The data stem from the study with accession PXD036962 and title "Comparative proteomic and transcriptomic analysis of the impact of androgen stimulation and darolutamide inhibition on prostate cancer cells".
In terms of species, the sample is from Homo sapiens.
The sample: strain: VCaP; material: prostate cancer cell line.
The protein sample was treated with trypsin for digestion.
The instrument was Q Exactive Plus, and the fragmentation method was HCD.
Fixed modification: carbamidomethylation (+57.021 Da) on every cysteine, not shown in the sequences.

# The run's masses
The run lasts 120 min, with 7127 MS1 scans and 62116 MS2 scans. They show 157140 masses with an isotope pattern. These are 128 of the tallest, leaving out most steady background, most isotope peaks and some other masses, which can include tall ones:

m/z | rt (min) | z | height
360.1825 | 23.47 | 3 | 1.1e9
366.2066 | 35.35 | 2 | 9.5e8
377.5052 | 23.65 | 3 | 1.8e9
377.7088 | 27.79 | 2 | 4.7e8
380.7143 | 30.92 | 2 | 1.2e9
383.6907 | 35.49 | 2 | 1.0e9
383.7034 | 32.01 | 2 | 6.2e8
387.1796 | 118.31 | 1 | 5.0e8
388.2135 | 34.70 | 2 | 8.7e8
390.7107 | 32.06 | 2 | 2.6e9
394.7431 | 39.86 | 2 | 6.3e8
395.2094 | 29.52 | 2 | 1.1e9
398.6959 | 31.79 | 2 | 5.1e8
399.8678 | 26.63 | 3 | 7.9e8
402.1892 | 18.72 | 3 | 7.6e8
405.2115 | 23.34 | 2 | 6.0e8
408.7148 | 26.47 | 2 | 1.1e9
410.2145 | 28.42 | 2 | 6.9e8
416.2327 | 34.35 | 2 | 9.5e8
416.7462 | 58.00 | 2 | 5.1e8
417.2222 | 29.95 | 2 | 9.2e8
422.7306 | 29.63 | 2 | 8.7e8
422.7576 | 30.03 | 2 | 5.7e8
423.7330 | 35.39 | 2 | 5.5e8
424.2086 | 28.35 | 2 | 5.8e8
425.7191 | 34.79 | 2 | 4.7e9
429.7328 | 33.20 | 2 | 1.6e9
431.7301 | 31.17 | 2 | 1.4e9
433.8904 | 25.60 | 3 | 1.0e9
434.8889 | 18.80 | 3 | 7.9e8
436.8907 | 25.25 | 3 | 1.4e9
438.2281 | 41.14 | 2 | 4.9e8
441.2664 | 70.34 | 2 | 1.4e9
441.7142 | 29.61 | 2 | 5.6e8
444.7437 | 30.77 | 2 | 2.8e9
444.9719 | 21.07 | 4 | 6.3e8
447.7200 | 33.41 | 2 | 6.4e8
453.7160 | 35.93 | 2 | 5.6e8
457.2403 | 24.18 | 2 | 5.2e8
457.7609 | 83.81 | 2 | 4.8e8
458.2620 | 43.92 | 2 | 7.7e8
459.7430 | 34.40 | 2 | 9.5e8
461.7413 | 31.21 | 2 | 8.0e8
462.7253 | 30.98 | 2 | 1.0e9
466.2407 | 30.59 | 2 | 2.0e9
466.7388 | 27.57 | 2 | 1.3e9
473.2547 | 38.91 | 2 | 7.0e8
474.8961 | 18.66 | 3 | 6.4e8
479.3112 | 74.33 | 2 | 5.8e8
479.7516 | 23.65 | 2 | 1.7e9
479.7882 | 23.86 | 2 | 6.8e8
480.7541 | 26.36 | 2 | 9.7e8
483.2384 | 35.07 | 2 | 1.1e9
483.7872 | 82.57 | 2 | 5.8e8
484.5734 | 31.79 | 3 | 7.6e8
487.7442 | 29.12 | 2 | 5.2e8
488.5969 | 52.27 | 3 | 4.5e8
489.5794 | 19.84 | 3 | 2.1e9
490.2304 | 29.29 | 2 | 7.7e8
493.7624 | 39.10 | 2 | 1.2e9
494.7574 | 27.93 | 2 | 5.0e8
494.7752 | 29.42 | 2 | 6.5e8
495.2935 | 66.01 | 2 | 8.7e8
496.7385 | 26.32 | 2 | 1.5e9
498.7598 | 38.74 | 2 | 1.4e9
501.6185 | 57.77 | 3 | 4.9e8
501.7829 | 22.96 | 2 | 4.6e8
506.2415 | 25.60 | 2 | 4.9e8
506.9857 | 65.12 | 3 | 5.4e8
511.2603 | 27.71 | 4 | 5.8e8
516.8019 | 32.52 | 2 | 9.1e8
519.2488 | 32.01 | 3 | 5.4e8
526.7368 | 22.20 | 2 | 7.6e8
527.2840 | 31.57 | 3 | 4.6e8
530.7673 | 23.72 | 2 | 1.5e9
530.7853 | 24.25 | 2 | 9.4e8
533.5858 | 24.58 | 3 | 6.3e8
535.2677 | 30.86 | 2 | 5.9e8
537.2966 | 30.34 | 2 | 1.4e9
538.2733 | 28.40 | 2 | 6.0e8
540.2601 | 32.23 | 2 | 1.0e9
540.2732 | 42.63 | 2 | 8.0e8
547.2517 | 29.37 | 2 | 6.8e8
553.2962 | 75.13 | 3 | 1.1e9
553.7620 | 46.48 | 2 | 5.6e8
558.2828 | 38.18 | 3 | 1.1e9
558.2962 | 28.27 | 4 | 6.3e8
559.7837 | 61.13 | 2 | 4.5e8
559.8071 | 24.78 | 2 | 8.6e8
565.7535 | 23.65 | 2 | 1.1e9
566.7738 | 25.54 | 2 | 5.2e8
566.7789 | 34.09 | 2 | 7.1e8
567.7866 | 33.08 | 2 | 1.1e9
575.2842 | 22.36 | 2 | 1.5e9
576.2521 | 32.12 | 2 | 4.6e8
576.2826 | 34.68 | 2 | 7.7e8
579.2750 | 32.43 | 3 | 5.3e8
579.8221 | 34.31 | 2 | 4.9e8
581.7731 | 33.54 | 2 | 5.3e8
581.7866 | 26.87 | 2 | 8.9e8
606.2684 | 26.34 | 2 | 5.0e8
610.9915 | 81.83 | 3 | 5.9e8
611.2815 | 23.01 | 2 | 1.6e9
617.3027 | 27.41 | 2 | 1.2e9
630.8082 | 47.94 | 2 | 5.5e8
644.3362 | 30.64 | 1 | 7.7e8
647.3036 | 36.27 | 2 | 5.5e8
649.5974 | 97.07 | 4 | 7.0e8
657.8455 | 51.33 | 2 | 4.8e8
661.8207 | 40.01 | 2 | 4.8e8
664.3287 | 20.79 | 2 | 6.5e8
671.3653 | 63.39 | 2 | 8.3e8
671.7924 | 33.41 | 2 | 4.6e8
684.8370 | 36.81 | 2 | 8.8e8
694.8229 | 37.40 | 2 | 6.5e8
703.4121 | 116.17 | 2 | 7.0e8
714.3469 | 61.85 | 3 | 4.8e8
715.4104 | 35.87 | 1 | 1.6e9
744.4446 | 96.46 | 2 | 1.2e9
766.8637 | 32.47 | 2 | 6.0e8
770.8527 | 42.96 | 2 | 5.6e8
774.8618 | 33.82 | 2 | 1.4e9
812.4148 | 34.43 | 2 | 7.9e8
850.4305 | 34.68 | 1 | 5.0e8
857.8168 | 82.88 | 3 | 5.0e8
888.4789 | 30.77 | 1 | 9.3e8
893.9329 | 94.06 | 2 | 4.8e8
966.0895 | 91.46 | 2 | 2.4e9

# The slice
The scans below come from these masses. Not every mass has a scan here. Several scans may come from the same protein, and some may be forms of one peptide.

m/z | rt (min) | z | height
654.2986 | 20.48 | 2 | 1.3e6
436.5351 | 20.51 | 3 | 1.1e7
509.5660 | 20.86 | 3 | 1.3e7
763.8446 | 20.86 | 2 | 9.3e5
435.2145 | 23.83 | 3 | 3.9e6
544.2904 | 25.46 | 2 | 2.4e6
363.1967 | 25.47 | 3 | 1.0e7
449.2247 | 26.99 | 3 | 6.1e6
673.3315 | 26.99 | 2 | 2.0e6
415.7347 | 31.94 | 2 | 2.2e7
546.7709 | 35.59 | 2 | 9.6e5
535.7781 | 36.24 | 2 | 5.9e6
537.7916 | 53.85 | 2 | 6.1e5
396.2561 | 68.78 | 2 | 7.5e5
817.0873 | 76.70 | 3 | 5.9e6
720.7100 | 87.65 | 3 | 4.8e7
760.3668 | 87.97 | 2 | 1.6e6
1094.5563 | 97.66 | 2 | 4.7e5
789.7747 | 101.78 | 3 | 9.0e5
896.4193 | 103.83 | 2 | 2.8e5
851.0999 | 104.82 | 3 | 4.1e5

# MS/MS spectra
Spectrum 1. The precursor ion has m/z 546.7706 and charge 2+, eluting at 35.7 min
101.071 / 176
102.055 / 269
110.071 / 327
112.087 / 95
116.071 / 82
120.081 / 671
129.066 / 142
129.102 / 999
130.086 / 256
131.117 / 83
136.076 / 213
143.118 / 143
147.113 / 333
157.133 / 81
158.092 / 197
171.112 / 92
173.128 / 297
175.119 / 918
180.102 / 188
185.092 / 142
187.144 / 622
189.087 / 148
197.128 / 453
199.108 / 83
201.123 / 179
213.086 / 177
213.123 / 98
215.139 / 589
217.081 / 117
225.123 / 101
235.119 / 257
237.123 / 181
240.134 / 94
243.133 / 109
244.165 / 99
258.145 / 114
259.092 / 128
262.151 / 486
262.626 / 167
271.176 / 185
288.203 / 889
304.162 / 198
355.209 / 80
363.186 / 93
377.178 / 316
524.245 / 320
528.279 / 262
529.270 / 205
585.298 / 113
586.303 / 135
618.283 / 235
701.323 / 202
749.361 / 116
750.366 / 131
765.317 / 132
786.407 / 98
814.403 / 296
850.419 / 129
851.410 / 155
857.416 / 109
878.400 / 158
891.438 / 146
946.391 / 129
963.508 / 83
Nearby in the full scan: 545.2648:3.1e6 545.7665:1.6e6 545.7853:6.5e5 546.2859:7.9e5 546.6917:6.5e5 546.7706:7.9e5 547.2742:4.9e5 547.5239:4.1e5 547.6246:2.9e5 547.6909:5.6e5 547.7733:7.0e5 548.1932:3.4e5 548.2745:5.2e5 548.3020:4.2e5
Proposed peptides:
1. TLLM[Oxidation]ENAER: 0.99
From: Integrator complex subunit 13 (INTS13, Q9NVM9)
Peak identities: 102.055 [E immonium] | 112.087 [R-NH3 immonium] | 158.092 [y1-NH3] | 175.119 [y1] | 187.144 [a2] | 197.128 [b2-H2O] | 215.139 [b2] | 304.162 [y2] | 618.283 [y5] | 701.323 [b6-NH3] | 765.317 [y6] | 814.403 [y7-CH4SO] | 878.400 [y7]

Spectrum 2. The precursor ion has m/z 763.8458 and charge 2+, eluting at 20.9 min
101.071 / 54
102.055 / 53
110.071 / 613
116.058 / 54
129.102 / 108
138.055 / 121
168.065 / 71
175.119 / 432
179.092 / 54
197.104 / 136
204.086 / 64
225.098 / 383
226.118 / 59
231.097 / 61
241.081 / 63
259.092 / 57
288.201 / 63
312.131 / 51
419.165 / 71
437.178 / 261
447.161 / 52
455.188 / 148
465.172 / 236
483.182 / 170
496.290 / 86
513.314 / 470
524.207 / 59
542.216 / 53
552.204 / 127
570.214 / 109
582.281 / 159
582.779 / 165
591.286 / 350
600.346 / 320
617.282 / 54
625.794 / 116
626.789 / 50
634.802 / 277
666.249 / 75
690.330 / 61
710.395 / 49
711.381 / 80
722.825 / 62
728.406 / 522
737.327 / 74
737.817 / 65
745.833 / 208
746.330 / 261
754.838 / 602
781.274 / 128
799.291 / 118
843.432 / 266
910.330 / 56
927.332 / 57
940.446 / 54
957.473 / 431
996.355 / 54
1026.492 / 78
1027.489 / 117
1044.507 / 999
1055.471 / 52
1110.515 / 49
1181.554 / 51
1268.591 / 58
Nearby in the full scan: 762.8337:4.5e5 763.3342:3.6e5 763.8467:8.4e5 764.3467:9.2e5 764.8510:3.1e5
Proposed peptides:
1. EESHSNDQSPQIR: 0.99
From: Echinoderm microtubule-associated protein-like 4 (EML4, Q9HC35)
Peak identities: 101.071 [Q immonium] | 102.055 [a1] | 110.071 [H immonium] | 175.119 [y1] | 197.104 [internal-SH-CO] | 225.098 [internal-SH] | 226.118 [internal-PQ] | 231.097 [a2] | 241.081 [b2-H2O] | 259.092 [b2] | 288.201 [y2] | 312.131 [internal-SHS] | 455.188 [a4] | 465.172 [b4-H2O] | 483.182 [b4] | 496.290 [y4-NH3] | 513.314 [y4] | 552.204 [b5-H2O] | 570.214 [b5] | 582.281 [y10-H2O^2+] | 582.779 [y10-NH3^2+] | 591.286 [y10^2+] | 600.346 [y5] | 625.794 [y11-H2O^2+] | 634.802 [y11^2+] | 666.249 [b6-H2O] | 710.395 [y6-H2O] | 711.381 [y6-NH3] | 728.406 [y6] | 754.838 [parent-H2O^2+] | 781.274 [b7-H2O] | 799.291 [b7] | 843.432 [y7] | 940.446 [y8-NH3] | 957.473 [y8] | 996.355 [b9-H2O] | 1026.492 [y9-H2O] | 1027.489 [y9-NH3] | 1044.507 [y9] | 1181.554 [y10] | 1268.591 [y11]

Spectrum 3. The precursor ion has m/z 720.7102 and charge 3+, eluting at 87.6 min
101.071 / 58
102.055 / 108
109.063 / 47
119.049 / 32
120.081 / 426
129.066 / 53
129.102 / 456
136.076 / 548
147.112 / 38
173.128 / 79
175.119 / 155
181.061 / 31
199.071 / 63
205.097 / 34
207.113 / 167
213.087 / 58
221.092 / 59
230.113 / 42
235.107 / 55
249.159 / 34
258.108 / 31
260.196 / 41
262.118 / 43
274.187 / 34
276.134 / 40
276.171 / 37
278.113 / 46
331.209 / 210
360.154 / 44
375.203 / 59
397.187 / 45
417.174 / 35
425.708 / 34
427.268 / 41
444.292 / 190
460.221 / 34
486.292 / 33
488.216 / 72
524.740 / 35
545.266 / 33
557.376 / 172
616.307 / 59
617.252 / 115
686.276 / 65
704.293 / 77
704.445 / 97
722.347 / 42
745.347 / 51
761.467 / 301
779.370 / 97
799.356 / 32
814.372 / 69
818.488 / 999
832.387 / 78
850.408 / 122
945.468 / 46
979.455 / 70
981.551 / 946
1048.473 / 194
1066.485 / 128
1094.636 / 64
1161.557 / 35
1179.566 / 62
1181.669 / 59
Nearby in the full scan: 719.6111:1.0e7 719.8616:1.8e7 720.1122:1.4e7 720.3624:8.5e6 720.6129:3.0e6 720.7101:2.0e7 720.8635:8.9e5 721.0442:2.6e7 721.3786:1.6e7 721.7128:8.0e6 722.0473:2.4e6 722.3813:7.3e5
Proposed peptides:
1. SFKPDFGAESIYGGFLLGVR: 0.99
From: Coatomer subunit beta' (COPB2, P35606)
Peak identities: 101.071 [internal-GA-CO] | 102.055 [E immonium] | 120.081 [F immonium] | 129.066 [internal-GA] | 136.076 [Y immonium] | 175.119 [y1] | 205.097 [internal-FG] | 207.113 [a2] | 213.087 [internal-PD] | 221.092 [internal-YG] | 235.107 [b2] | 258.108 [internal-GAE] | 262.118 [internal-GGF] | 274.187 [y2] | 276.134 [internal-FGA] | 276.171 [internal-FK] | 278.113 [internal-YGG] | 331.209 [y3] | 360.154 [internal-PDF] | 375.203 [internal-GGFL] | 417.174 [internal-PDFG] | 425.708 [b8^2+] | 427.268 [y4-NH3] | 444.292 [y4] | 488.216 [internal-PDFGA] | 524.740 [b10-H2O^2+] | 557.376 [y5] | 617.252 [internal-PDFGAE] | 704.445 [y6] | 722.347 [b6] | 761.467 [y7] | 779.370 [b7] | 818.488 [y8] | 850.408 [b8] | 979.455 [b9] | 981.551 [y9] | 1048.473 [b10-H2O] | 1066.485 [b10] | 1094.636 [y10] | 1161.557 [b11-H2O] | 1179.566 [b11] | 1181.669 [y11]

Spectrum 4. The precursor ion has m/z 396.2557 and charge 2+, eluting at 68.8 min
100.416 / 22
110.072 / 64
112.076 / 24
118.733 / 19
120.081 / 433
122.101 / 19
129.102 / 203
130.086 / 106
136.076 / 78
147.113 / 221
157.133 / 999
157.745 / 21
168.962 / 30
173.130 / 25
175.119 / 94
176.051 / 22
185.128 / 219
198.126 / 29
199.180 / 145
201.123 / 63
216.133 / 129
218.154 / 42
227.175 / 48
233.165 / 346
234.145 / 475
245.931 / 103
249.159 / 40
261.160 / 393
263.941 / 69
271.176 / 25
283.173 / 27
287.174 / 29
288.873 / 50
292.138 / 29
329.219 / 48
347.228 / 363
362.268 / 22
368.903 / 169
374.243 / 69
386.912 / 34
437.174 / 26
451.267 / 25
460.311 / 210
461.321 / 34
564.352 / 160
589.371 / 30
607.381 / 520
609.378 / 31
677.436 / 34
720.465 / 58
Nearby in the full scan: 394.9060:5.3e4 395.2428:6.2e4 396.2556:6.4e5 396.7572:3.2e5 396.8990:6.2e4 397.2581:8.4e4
Proposed peptides:
1. ALFLLSK: 0.99
From: MAU2 chromatid cohesion factor homolog (MAU2, Q9Y6X3)
Peak identities: 120.081 [F immonium] | 129.102 [y1-H2O] | 130.086 [y1-NH3] | 147.113 [y1] | 157.133 [a2] | 173.130 [internal-LS-CO] | 185.128 [b2] | 199.180 [internal-LL-CO] | 201.123 [internal-LS] | 216.133 [y2-H2O] | 227.175 [internal-LL] | 233.165 [internal-LF-CO] | 234.145 [y2] | 261.160 [internal-LF] | 329.219 [y3-H2O] | 347.228 [y3] | 374.243 [internal-LFL] | 460.311 [y4] | 589.371 [y5-H2O] | 607.381 [y5] | 720.465 [y6]

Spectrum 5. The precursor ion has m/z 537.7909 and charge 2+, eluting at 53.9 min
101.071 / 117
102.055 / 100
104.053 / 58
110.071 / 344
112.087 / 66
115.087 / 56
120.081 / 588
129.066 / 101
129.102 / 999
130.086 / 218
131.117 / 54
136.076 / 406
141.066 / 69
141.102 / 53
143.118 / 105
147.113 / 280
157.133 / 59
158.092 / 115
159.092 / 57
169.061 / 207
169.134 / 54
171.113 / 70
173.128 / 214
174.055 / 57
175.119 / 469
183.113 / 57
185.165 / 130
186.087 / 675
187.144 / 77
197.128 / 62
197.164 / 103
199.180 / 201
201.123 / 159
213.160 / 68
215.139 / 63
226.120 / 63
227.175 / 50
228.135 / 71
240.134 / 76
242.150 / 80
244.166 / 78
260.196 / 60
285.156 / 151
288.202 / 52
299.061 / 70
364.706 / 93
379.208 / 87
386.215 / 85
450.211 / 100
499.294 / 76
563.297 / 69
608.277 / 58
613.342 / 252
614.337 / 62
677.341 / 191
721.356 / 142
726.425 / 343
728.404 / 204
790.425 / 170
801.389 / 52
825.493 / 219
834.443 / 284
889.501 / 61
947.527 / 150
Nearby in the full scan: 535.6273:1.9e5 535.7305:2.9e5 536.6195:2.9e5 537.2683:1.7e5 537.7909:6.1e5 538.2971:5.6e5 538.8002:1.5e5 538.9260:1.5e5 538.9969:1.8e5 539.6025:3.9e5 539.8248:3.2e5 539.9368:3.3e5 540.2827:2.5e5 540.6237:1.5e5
Proposed peptides:
1. GQVLNIQM[Oxidation]R: 0.99
From: Lupus La protein (SSB, P05455)
Peak identities: 101.071 [Q immonium] | 104.053 [M immonium] | 112.087 [R-NH3 immonium] | 158.092 [a2] | 169.061 [b2-NH3] | 175.119 [y1] | 186.087 [b2] | 285.156 [b3] | 386.215 [y3-CH4SO] | 450.211 [y3] | 563.297 [y4] | 613.342 [y5-CH4SO] | 677.341 [y5] | 726.425 [y6-CH4SO] | 790.425 [y6] | 825.493 [y7-CH4SO] | 889.501 [y7]

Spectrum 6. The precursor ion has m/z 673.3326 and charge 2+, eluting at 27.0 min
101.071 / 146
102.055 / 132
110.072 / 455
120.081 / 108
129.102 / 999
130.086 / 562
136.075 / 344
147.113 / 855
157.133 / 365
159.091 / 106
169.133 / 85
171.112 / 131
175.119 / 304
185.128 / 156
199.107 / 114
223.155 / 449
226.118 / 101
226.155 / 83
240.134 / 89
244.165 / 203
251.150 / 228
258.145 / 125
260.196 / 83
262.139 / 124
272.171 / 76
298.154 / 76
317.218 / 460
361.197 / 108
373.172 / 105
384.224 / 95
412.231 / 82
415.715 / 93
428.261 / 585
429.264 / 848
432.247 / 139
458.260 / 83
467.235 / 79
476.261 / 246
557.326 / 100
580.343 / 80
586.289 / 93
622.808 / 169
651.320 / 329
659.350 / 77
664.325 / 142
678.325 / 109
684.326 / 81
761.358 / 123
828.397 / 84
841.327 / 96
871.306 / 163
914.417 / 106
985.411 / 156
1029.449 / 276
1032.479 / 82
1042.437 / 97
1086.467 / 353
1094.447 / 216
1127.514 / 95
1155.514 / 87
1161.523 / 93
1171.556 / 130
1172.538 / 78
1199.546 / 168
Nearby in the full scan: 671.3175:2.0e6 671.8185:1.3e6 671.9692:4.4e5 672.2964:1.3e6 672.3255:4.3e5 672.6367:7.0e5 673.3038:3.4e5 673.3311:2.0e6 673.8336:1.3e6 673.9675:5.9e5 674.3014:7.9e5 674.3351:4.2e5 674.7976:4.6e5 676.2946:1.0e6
Proposed peptides:
1. TPVDRDTEDGLK: 0.99
From: Kelch-like protein 11 (KLHL11, Q9NVR0)
Peak identities: 102.055 [E immonium] | 129.102 [y1-H2O] | 130.086 [y1-NH3] | 147.113 [y1] | 171.112 [a2] | 199.107 [b2] | 260.196 [y2] | 317.218 [y3] | 432.247 [y4] | 467.235 [y8^2+] | 622.808 [y11^2+] | 664.325 [parent-H2O^2+] | 684.326 [b6] | 914.417 [b8] | 1029.449 [b9] | 1086.467 [b10] | 1171.556 [a11] | 1199.546 [b11]

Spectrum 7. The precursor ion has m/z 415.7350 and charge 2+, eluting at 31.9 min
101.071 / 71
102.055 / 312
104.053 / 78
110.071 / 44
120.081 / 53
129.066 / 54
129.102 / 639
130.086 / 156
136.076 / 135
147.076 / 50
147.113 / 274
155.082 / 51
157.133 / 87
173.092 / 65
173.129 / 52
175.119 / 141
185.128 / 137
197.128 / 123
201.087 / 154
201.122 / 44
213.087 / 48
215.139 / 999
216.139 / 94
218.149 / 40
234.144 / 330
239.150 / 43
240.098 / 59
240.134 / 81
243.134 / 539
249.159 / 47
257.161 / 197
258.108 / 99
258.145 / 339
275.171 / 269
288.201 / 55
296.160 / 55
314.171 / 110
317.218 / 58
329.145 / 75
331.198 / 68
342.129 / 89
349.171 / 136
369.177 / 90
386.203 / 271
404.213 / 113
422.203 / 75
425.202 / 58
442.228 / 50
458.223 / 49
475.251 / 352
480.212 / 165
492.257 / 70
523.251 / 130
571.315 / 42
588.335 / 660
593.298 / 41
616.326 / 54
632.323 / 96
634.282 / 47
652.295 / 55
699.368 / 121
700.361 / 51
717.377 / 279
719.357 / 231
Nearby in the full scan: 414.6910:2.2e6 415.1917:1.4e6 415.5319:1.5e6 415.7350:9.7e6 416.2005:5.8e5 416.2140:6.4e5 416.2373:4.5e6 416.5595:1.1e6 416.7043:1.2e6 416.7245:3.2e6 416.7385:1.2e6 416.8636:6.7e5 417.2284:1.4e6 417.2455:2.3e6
Proposed peptides:
1. LELAEQK: 0.99
From: Liprin-alpha-1 (PPFIA1, Q13136) (or a close relative)
Peak identities: 101.071 [Q immonium] | 102.055 [E immonium] | 129.102 [y1-H2O] | 130.086 [y1-NH3] | 147.113 [y1] | 157.133 [internal-LA-CO] | 173.092 [internal-AE-CO] | 185.128 [internal-LA] | 201.087 [internal-AE] | 215.139 [a2] | 240.098 [internal-EQ-H2O] | 243.134 [b2] | 257.161 [y2-H2O] | 258.108 [internal-EQ] | 258.145 [y2-NH3] | 275.171 [y2] | 296.160 [internal-ELA-H2O] | 314.171 [internal-ELA] | 329.145 [internal-AEQ] | 386.203 [y3-H2O] | 404.213 [y3] | 442.228 [internal-LAEQ] | 458.223 [y4-NH3] | 475.251 [y4] | 588.335 [y5] | 699.368 [y6-H2O] | 717.377 [y6]

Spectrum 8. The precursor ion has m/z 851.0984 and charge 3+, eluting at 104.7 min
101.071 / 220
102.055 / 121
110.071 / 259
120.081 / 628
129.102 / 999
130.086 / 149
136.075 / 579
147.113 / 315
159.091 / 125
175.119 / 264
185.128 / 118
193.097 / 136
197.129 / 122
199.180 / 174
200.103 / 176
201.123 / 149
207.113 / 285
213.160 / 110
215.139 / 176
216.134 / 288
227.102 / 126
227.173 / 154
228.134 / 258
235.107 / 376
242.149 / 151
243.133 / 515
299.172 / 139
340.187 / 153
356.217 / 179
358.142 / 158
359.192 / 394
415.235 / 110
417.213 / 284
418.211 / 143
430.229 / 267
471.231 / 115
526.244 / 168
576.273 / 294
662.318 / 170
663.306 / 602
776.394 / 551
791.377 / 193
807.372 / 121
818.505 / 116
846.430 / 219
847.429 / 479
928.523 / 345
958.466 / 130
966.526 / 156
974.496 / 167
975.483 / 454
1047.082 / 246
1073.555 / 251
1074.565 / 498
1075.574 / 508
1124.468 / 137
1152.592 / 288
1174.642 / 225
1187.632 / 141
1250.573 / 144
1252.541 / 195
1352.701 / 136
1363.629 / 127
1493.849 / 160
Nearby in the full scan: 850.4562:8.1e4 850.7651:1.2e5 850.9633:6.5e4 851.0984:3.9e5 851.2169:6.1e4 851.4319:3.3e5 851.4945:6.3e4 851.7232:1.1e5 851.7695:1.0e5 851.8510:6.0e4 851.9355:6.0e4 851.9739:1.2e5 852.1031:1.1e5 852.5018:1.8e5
Proposed peptides:
1. DESKPPFSYAQLIVQAISSAQDR as its M+1 isotope: 0.90
From: Forkhead box protein K1 (FOXK1, P85037)
Peak identities: 101.071 [Q immonium] | 102.055 [E immonium] | 120.081 [F immonium] | 136.075 [Y immonium] | 175.119 [y1] | 299.172 [internal-VQA] | 359.192 [internal-AISS] | 418.211 [y3] | 471.231 [y4-H2O] | 526.244 [b9^2+] | 576.273 [y5] | 663.306 [y6] | 776.394 [y7] | 847.429 [y8] | 958.466 [y9-NH3] | 975.483 [y9] | 1074.565 [y10] | 1075.574 [y10 isotope] | 1187.632 [y11] | 1250.573 [b11] | 1363.629 [b12]

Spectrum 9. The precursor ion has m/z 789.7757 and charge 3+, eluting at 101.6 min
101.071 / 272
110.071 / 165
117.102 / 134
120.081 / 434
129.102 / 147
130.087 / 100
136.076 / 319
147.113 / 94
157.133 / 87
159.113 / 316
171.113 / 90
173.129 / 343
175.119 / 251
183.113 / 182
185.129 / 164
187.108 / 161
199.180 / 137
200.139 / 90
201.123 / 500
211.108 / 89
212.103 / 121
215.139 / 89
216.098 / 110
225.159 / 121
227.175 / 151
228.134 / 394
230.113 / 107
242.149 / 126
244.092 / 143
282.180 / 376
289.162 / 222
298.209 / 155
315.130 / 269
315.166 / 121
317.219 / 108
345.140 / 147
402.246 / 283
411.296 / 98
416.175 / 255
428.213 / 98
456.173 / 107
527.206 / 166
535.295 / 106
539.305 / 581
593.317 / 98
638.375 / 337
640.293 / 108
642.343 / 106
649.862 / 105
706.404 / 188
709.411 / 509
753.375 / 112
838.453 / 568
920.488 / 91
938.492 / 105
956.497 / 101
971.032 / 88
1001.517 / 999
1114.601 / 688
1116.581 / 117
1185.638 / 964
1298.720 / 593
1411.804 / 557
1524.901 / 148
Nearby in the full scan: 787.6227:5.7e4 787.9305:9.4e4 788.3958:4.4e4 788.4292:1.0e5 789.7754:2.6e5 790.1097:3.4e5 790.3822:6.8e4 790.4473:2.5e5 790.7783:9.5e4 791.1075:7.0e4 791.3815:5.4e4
Proposed peptides:
1. ISVQTNEAILLALYEAVHLNR: 0.99
From: Armadillo-like helical domain-containing protein 3 (ARMH3, Q5T2E6)
Peak identities: 101.071 [Q immonium] | 110.071 [H immonium] | 136.076 [Y immonium] | 157.133 [internal-AI-CO] | 159.113 [internal-SV-CO] | 171.113 [internal-AV] | 173.129 [a2] | 175.119 [y1] | 183.113 [b2-H2O] | 185.129 [internal-AI] | 187.108 [internal-SV] | 199.180 [internal-IL-CO] | 200.139 [internal-VQ-CO] | 201.123 [b2] | 212.103 [internal-QT-H2O] | 216.098 [internal-TN] | 227.175 [internal-IL] | 228.134 [internal-VQ] | 230.113 [internal-QT] | 244.092 [internal-NE] | 282.180 [b3-H2O] | 289.162 [y2] | 315.130 [internal-NEA] | 315.166 [internal-SVQ] | 345.140 [internal-TNE] | 402.246 [y3] | 411.296 [internal-AILL] | 416.175 [internal-TNEA] | 428.213 [internal-NEAI] | 539.305 [y4] | 593.317 [y10^2+] | 638.375 [y5] | 649.862 [y11^2+] | 706.404 [y12^2+] | 709.411 [y6] | 838.453 [y7] | 938.492 [b9-H2O] | 956.497 [b9] | 1001.517 [y8] | 1114.601 [y9] | 1185.638 [y10] | 1298.720 [y11] | 1411.804 [y12] | 1524.901 [y13]

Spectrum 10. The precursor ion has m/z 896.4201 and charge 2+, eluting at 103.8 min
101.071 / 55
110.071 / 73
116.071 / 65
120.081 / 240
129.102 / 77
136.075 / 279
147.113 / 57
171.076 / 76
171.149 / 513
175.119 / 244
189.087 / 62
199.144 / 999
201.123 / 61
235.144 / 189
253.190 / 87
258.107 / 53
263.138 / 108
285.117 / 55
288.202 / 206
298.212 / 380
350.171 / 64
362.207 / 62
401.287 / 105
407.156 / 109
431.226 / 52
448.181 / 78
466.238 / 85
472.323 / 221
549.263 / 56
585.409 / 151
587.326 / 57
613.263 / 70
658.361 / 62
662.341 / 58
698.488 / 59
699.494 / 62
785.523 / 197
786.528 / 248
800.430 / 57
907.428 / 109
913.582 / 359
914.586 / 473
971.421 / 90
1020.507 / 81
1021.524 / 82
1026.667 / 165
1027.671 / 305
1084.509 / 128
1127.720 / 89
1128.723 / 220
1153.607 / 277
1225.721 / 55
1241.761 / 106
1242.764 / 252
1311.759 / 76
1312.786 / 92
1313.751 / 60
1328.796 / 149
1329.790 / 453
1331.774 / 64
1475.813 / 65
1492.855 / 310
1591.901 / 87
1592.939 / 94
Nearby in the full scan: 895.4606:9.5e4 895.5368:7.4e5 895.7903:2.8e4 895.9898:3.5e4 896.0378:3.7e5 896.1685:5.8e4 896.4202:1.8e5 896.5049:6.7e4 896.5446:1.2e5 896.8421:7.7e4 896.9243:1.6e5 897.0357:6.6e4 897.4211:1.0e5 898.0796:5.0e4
Proposed peptides:
1. STSGFDIINMLM[Oxidation]GFDK: 0.85
From: Armadillo-like helical domain-containing protein 3 (ARMH3, Q5T2E6)
Peak identities: 120.081 [F immonium] | 129.102 [y1-H2O] | 147.113 [y1] | 171.076 [b2-H2O] | 189.087 [b2] | 258.107 [b3-H2O] | 466.238 [y4] | 549.263 [y5-CH4SO] | 613.263 [y5] | 907.428 [y8-CH4SO] | 971.421 [y8] | 1084.509 [y9]
Another precursor seems to contribute: VVVYSNTIQSIIAIIR, charge 2, m/z 895.03; its peaks: 175.119 [y1] | 199.144 [b2] | 288.202 [y2] | 298.212 [b3] | 401.287 [y3] | 472.323 [y4] | 585.409 [y5] | 698.488 [y6] | 785.523 [y7] | 913.582 [y8] | 1026.667 [y9] | 1127.720 [y10] | 1241.761 [y11]

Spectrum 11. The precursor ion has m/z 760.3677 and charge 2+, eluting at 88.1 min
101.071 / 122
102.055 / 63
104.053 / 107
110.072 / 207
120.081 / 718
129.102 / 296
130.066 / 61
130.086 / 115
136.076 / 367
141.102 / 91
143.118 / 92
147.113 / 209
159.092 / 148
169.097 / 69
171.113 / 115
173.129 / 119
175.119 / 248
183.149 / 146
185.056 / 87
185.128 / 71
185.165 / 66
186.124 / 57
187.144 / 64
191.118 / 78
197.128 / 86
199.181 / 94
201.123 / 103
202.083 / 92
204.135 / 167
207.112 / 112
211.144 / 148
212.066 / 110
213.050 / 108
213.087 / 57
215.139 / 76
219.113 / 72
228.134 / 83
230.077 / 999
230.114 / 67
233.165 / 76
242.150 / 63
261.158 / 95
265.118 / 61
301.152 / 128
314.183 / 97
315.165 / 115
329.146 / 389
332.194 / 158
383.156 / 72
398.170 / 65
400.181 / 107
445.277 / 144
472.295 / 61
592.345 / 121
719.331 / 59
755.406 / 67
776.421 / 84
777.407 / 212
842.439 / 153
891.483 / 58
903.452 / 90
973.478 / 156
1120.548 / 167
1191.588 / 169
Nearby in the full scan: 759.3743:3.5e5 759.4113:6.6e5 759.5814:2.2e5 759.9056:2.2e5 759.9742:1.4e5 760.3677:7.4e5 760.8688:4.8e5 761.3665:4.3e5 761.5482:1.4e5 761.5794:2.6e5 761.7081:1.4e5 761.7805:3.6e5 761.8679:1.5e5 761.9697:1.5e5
Proposed peptides:
1. NN[Deamidated]VAFMSYFLQGK: 0.65
2. N[Deamidated]NVAFMSYFLQGK: 0.30
From: Coatomer subunit beta' (COPB2, P35606)
Peak identities, assuming the first: 101.071 [Q immonium] | 104.053 [M immonium] | 120.081 [F immonium] | 129.102 [y1-H2O] | 130.086 [y1-NH3] | 136.076 [Y immonium] | 143.118 [internal-VA-CO] | 147.113 [y1] | 171.113 [internal-VA] | 186.124 [y2-H2O] | 191.118 [internal-AF-CO] | 202.083 [a2] | 204.135 [y2] | 212.066 [b2-H2O] | 213.050 [b2-NH3] | 219.113 [internal-AF] | 230.077 [b2] | 233.165 [internal-FL-CO] | 242.150 [internal-LQ] | 261.158 [internal-FL] | 301.152 [a3] | 314.183 [y3-H2O] | 315.165 [y3-NH3] | 329.146 [b3] | 332.194 [y3] | 383.156 [b4-NH3] | 398.170 [internal-SYF] | 400.181 [b4] | 445.277 [y4] | 592.345 [y5] | 755.406 [y6] | 842.439 [y7] | 973.478 [y8] | 1120.548 [y9] | 1191.588 [y10]

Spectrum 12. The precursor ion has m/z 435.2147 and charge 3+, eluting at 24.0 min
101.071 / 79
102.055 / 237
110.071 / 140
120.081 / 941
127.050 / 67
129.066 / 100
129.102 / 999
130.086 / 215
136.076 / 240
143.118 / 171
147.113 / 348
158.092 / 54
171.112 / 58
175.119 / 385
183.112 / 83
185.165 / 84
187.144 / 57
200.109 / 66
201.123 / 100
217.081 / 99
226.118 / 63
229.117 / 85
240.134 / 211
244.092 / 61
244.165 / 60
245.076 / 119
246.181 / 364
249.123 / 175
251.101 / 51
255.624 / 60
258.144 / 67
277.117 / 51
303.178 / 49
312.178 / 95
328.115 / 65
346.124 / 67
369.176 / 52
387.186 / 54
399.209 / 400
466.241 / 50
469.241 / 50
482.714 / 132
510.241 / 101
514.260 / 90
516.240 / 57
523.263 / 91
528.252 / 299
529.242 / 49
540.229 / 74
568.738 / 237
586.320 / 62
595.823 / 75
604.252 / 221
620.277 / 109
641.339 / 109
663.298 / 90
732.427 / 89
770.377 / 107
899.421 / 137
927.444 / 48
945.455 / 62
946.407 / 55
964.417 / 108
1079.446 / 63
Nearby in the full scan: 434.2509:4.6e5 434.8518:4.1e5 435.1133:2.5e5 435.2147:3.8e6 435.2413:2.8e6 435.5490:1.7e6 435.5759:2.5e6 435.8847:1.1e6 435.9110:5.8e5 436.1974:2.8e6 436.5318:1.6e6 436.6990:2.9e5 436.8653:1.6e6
Proposed peptides:
1. FEKEELESHR: 0.99
From: Sodium bicarbonate cotransporter 3 (SLC4A7, Q9Y6M7)
Peak identities: 102.055 [E immonium] | 110.071 [H immonium] | 120.081 [F immonium] | 158.092 [y1-NH3] | 175.119 [y1] | 200.109 [y3^2+] | 249.123 [a2] | 255.624 [y4-H2O^2+] | 277.117 [b2] | 312.178 [y2] | 369.176 [internal-EKE-H2O] | 387.186 [internal-EKE] | 399.209 [y3] | 510.241 [y4-H2O] | 514.260 [y8^2+] | 516.240 [b4-H2O] | 528.252 [y4] | 641.339 [y5] | 663.298 [b5] | 770.377 [y6] | 899.421 [y7]

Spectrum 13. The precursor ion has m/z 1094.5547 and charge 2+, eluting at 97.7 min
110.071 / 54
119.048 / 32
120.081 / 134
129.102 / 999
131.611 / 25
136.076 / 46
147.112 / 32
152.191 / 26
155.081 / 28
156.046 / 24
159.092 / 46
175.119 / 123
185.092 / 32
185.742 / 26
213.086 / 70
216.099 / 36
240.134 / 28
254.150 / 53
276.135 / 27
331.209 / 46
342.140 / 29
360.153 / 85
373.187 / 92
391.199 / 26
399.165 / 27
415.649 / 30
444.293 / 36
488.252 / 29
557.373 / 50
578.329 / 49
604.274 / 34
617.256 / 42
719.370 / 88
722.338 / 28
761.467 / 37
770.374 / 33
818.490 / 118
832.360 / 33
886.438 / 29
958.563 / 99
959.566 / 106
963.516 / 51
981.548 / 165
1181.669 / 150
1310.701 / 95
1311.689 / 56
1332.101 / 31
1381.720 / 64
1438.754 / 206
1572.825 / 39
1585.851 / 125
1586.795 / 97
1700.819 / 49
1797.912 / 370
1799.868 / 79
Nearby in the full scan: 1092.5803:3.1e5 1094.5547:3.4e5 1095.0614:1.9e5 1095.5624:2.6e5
Compared with scan 3, this peptide measures about 27.99 Da heavier. Recurring here: that scan's y1, y3, y4, y5, y7, y8, y9 and y11.
Proposed peptides:
1. [Formyl]-SFKPDFGAESIYGGFLLGVR: 0.85
From: Coatomer subunit beta' (COPB2, P35606)
Peak identities: 120.081 [F immonium] | 136.076 [Y immonium] | 175.119 [y1] | 185.092 [internal-PD-CO] | 213.086 [internal-PD] | 276.135 [internal-FGA] | 331.209 [y3] | 360.153 [internal-PDF] | 373.187 [b3-H2O] | 391.199 [b3] | 444.293 [y4] | 488.252 [b4] | 557.373 [y5] | 604.274 [b11^2+] | 617.256 [internal-PDFGAE] | 761.467 [y7] | 818.490 [y8] | 963.516 [y18^2+] | 981.548 [y9] | 1181.669 [y11] | 1310.701 [y12] | 1381.720 [y13] | 1438.754 [y14] | 1585.851 [y15] | 1797.912 [y17]

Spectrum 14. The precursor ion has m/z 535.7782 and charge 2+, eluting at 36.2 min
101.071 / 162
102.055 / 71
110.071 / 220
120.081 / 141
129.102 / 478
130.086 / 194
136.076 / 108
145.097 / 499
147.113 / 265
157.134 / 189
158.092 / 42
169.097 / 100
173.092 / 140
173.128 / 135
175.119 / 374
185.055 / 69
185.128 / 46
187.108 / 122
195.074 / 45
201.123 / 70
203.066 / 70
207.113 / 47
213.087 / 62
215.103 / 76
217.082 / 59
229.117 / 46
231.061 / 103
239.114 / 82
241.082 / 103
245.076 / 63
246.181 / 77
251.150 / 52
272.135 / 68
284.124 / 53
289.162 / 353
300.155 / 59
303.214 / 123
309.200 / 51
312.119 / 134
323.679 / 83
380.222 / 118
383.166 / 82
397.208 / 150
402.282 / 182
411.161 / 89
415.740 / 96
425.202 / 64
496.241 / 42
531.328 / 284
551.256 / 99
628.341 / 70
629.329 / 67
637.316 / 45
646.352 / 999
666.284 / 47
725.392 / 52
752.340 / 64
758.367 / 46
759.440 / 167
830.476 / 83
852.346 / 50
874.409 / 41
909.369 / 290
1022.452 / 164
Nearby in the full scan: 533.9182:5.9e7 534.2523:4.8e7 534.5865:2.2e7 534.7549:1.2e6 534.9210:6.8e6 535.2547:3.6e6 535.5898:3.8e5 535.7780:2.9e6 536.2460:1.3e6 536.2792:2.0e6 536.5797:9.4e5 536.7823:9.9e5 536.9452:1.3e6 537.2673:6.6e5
Proposed peptides:
1. [Gln->pyro-Glu]-QEAIDEVKR: 0.99
From: Rab GTPase-binding effector protein 1 (RABEP1, Q15276)
Peak identities: 101.071 [Q immonium] | 102.055 [E immonium] | 158.092 [y1-NH3] | 175.119 [y1] | 213.087 [a2] | 241.082 [b2] | 284.124 [a3] | 300.155 [internal-AID] | 303.214 [y2] | 312.119 [b3] | 323.679 [y5^2+] | 380.222 [y6^2+] | 397.208 [a4] | 402.282 [y3] | 415.740 [y7^2+] | 425.202 [b4] | 531.328 [y4] | 628.341 [y5-H2O] | 629.329 [y5-NH3] | 646.352 [y5] | 759.440 [y6] | 830.476 [y7]

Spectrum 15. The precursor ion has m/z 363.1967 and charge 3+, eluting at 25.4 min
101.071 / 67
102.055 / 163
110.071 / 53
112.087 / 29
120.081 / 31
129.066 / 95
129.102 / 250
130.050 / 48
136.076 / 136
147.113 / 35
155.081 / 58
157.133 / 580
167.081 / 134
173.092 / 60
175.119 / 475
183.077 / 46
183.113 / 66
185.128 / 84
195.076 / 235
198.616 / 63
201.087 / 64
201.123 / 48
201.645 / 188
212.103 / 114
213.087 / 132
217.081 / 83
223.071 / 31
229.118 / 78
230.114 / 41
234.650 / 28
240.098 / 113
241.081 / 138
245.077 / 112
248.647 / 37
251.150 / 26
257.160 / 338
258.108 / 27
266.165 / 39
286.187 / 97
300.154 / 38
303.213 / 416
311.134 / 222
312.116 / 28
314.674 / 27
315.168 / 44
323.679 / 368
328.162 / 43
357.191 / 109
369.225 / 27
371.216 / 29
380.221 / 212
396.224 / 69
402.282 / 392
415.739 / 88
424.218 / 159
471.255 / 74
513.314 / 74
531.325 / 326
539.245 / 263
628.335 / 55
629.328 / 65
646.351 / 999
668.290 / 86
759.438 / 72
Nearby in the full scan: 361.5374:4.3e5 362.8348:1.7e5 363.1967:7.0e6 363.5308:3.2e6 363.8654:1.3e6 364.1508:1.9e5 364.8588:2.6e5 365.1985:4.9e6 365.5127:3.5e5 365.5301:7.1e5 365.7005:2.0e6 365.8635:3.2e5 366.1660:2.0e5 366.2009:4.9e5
Against scan 14, this peptide measures about 17.03 Da heavier. The peaks in common include scan 14's y2, y3, y4, y5, y5^2+, y6, y6^2+ and y7^2+. Shifted by that mass: scan 14's b2 to 258.108.
Proposed peptides:
1. QEAIDEVKR: 0.99
From: Rab GTPase-binding effector protein 1 (RABEP1, Q15276)
Peak identities: 101.071 [a1] | 102.055 [E immonium] | 112.087 [R-NH3 immonium] | 157.133 [internal-AI-CO] | 173.092 [internal-EA-CO] | 175.119 [y1] | 183.077 [internal-EA-H2O] | 185.128 [internal-AI] | 201.087 [internal-EA] | 201.123 [internal-ID-CO] | 201.645 [y3^2+] | 217.081 [internal-DE-CO] | 229.118 [internal-ID] | 230.114 [a2] | 240.098 [b2-H2O] | 241.081 [b2-NH3] | 245.077 [internal-DE] | 257.160 [y4-H2O^2+] | 258.108 [b2] | 266.165 [y4^2+] | 286.187 [y2-NH3] | 300.154 [internal-AID] | 303.213 [y2] | 311.134 [b3-H2O] | 312.116 [b3-NH3] | 314.674 [y5-H2O^2+] | 315.168 [y5-NH3^2+] | 323.679 [y5^2+] | 357.191 [parent-H2O^3+] | 371.216 [y6-H2O^2+] | 380.221 [y6^2+] | 402.282 [y3] | 415.739 [y7^2+] | 424.218 [b4-H2O] | 471.255 [y8-H2O^2+] | 513.314 [y4-H2O] | 531.325 [y4] | 539.245 [b5-H2O] | 628.335 [y5-H2O] | 629.328 [y5-NH3] | 646.351 [y5] | 668.290 [b6-H2O] | 759.438 [y6]

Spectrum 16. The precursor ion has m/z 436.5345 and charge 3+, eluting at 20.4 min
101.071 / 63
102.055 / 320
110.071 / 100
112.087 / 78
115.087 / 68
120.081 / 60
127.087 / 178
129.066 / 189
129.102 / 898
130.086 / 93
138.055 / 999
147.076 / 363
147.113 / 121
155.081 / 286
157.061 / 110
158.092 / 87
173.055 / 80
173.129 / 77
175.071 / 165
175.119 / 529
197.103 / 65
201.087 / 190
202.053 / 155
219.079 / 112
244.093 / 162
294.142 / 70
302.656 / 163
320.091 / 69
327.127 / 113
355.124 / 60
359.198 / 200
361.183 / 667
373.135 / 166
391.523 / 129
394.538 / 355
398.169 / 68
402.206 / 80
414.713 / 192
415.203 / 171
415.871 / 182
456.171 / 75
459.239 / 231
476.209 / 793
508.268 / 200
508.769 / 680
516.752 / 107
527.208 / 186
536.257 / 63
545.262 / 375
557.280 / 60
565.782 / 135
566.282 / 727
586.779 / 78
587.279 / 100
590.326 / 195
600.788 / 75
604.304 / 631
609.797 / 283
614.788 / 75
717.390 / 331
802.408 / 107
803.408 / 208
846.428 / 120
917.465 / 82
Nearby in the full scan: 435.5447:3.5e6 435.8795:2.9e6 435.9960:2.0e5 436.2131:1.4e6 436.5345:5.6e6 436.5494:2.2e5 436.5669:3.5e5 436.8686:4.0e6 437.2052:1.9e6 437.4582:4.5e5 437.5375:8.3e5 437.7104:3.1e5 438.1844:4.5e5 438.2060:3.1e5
Proposed peptides:
1. AM[Oxidation]GDAEIKDGER: 0.99
From: Coatomer subunit beta' (COPB2, P35606)
Peak identities: 102.055 [E immonium] | 112.087 [R-NH3 immonium] | 155.081 [b2-CH4SO] | 158.092 [y1-NH3] | 175.119 [y1] | 219.079 [b2] | 244.093 [internal-GDA] | 294.142 [y5-NH3^2+] | 302.656 [y5^2+] | 320.091 [internal-M[Oxidation]GD] | 327.127 [b4-CH4SO] | 359.198 [y6^2+] | 361.183 [y3] | 373.135 [internal-GDAE] | 398.169 [b5-CH4SO] | 414.713 [y7-H2O^2+] | 415.203 [y7-NH3^2+] | 459.239 [y8^2+] | 476.209 [y4] | 516.752 [y9^2+] | 527.208 [b6-CH4SO] | 536.257 [y10-H2O^2+] | 545.262 [y10^2+] | 587.279 [y5-NH3] | 604.304 [y5] | 717.390 [y6] | 846.428 [y7] | 917.465 [y8]

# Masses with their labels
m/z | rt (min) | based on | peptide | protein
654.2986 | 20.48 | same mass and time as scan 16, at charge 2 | AM[Oxidation]GDAEIKDGER | COPB2
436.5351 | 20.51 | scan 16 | AM[Oxidation]GDAEIKDGER | COPB2
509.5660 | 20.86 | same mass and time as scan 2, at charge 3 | EESHSNDQSPQIR | EML4
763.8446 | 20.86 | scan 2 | EESHSNDQSPQIR | EML4
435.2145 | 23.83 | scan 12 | FEKEELESHR | SLC4A7
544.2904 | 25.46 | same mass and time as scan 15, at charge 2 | QEAIDEVKR | RABEP1
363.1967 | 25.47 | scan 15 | QEAIDEVKR | RABEP1
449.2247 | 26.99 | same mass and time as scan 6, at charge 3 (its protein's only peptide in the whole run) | TPVDRDTEDGLK | KLHL11 (rests on one peptide)
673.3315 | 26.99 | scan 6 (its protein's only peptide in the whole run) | TPVDRDTEDGLK | KLHL11 (rests on one peptide)
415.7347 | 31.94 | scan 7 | LELAEQK | PPFIA1 (or a close relative)
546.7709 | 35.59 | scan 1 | TLLM[Oxidation]ENAER | INTS13
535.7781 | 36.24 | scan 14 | [Gln->pyro-Glu]-QEAIDEVKR | RABEP1
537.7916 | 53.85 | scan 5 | GQVLNIQM[Oxidation]R | SSB
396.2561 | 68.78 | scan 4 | ALFLLSK | MAU2
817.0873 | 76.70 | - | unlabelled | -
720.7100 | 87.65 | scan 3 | SFKPDFGAESIYGGFLLGVR | COPB2
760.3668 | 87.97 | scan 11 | NN[Deamidated]VAFMSYFLQGK (site uncertain) | COPB2
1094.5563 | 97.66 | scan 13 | [Formyl]-SFKPDFGAESIYGGFLLGVR | COPB2
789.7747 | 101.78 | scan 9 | ISVQTNEAILLALYEAVHLNR | ARMH3
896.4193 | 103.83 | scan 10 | STSGFDIINMLM[Oxidation]GFDK | ARMH3
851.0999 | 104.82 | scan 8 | DESKPPFSYAQLIVQAISSAQDR as its M+1 isotope | FOXK1

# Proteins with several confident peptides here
- Scans 3, 11, 13 and 16: 3 peptides of Coatomer subunit beta' (COPB2, P35606). These scans cover residues 329-340, 423-442 and 725-737 of its 906 residues.
- Scans 9 and 10: 2 peptides of Armadillo-like helical domain-containing protein 3 (ARMH3, Q5T2E6). These scans cover residues 117-132 and 290-310 of its 689 residues.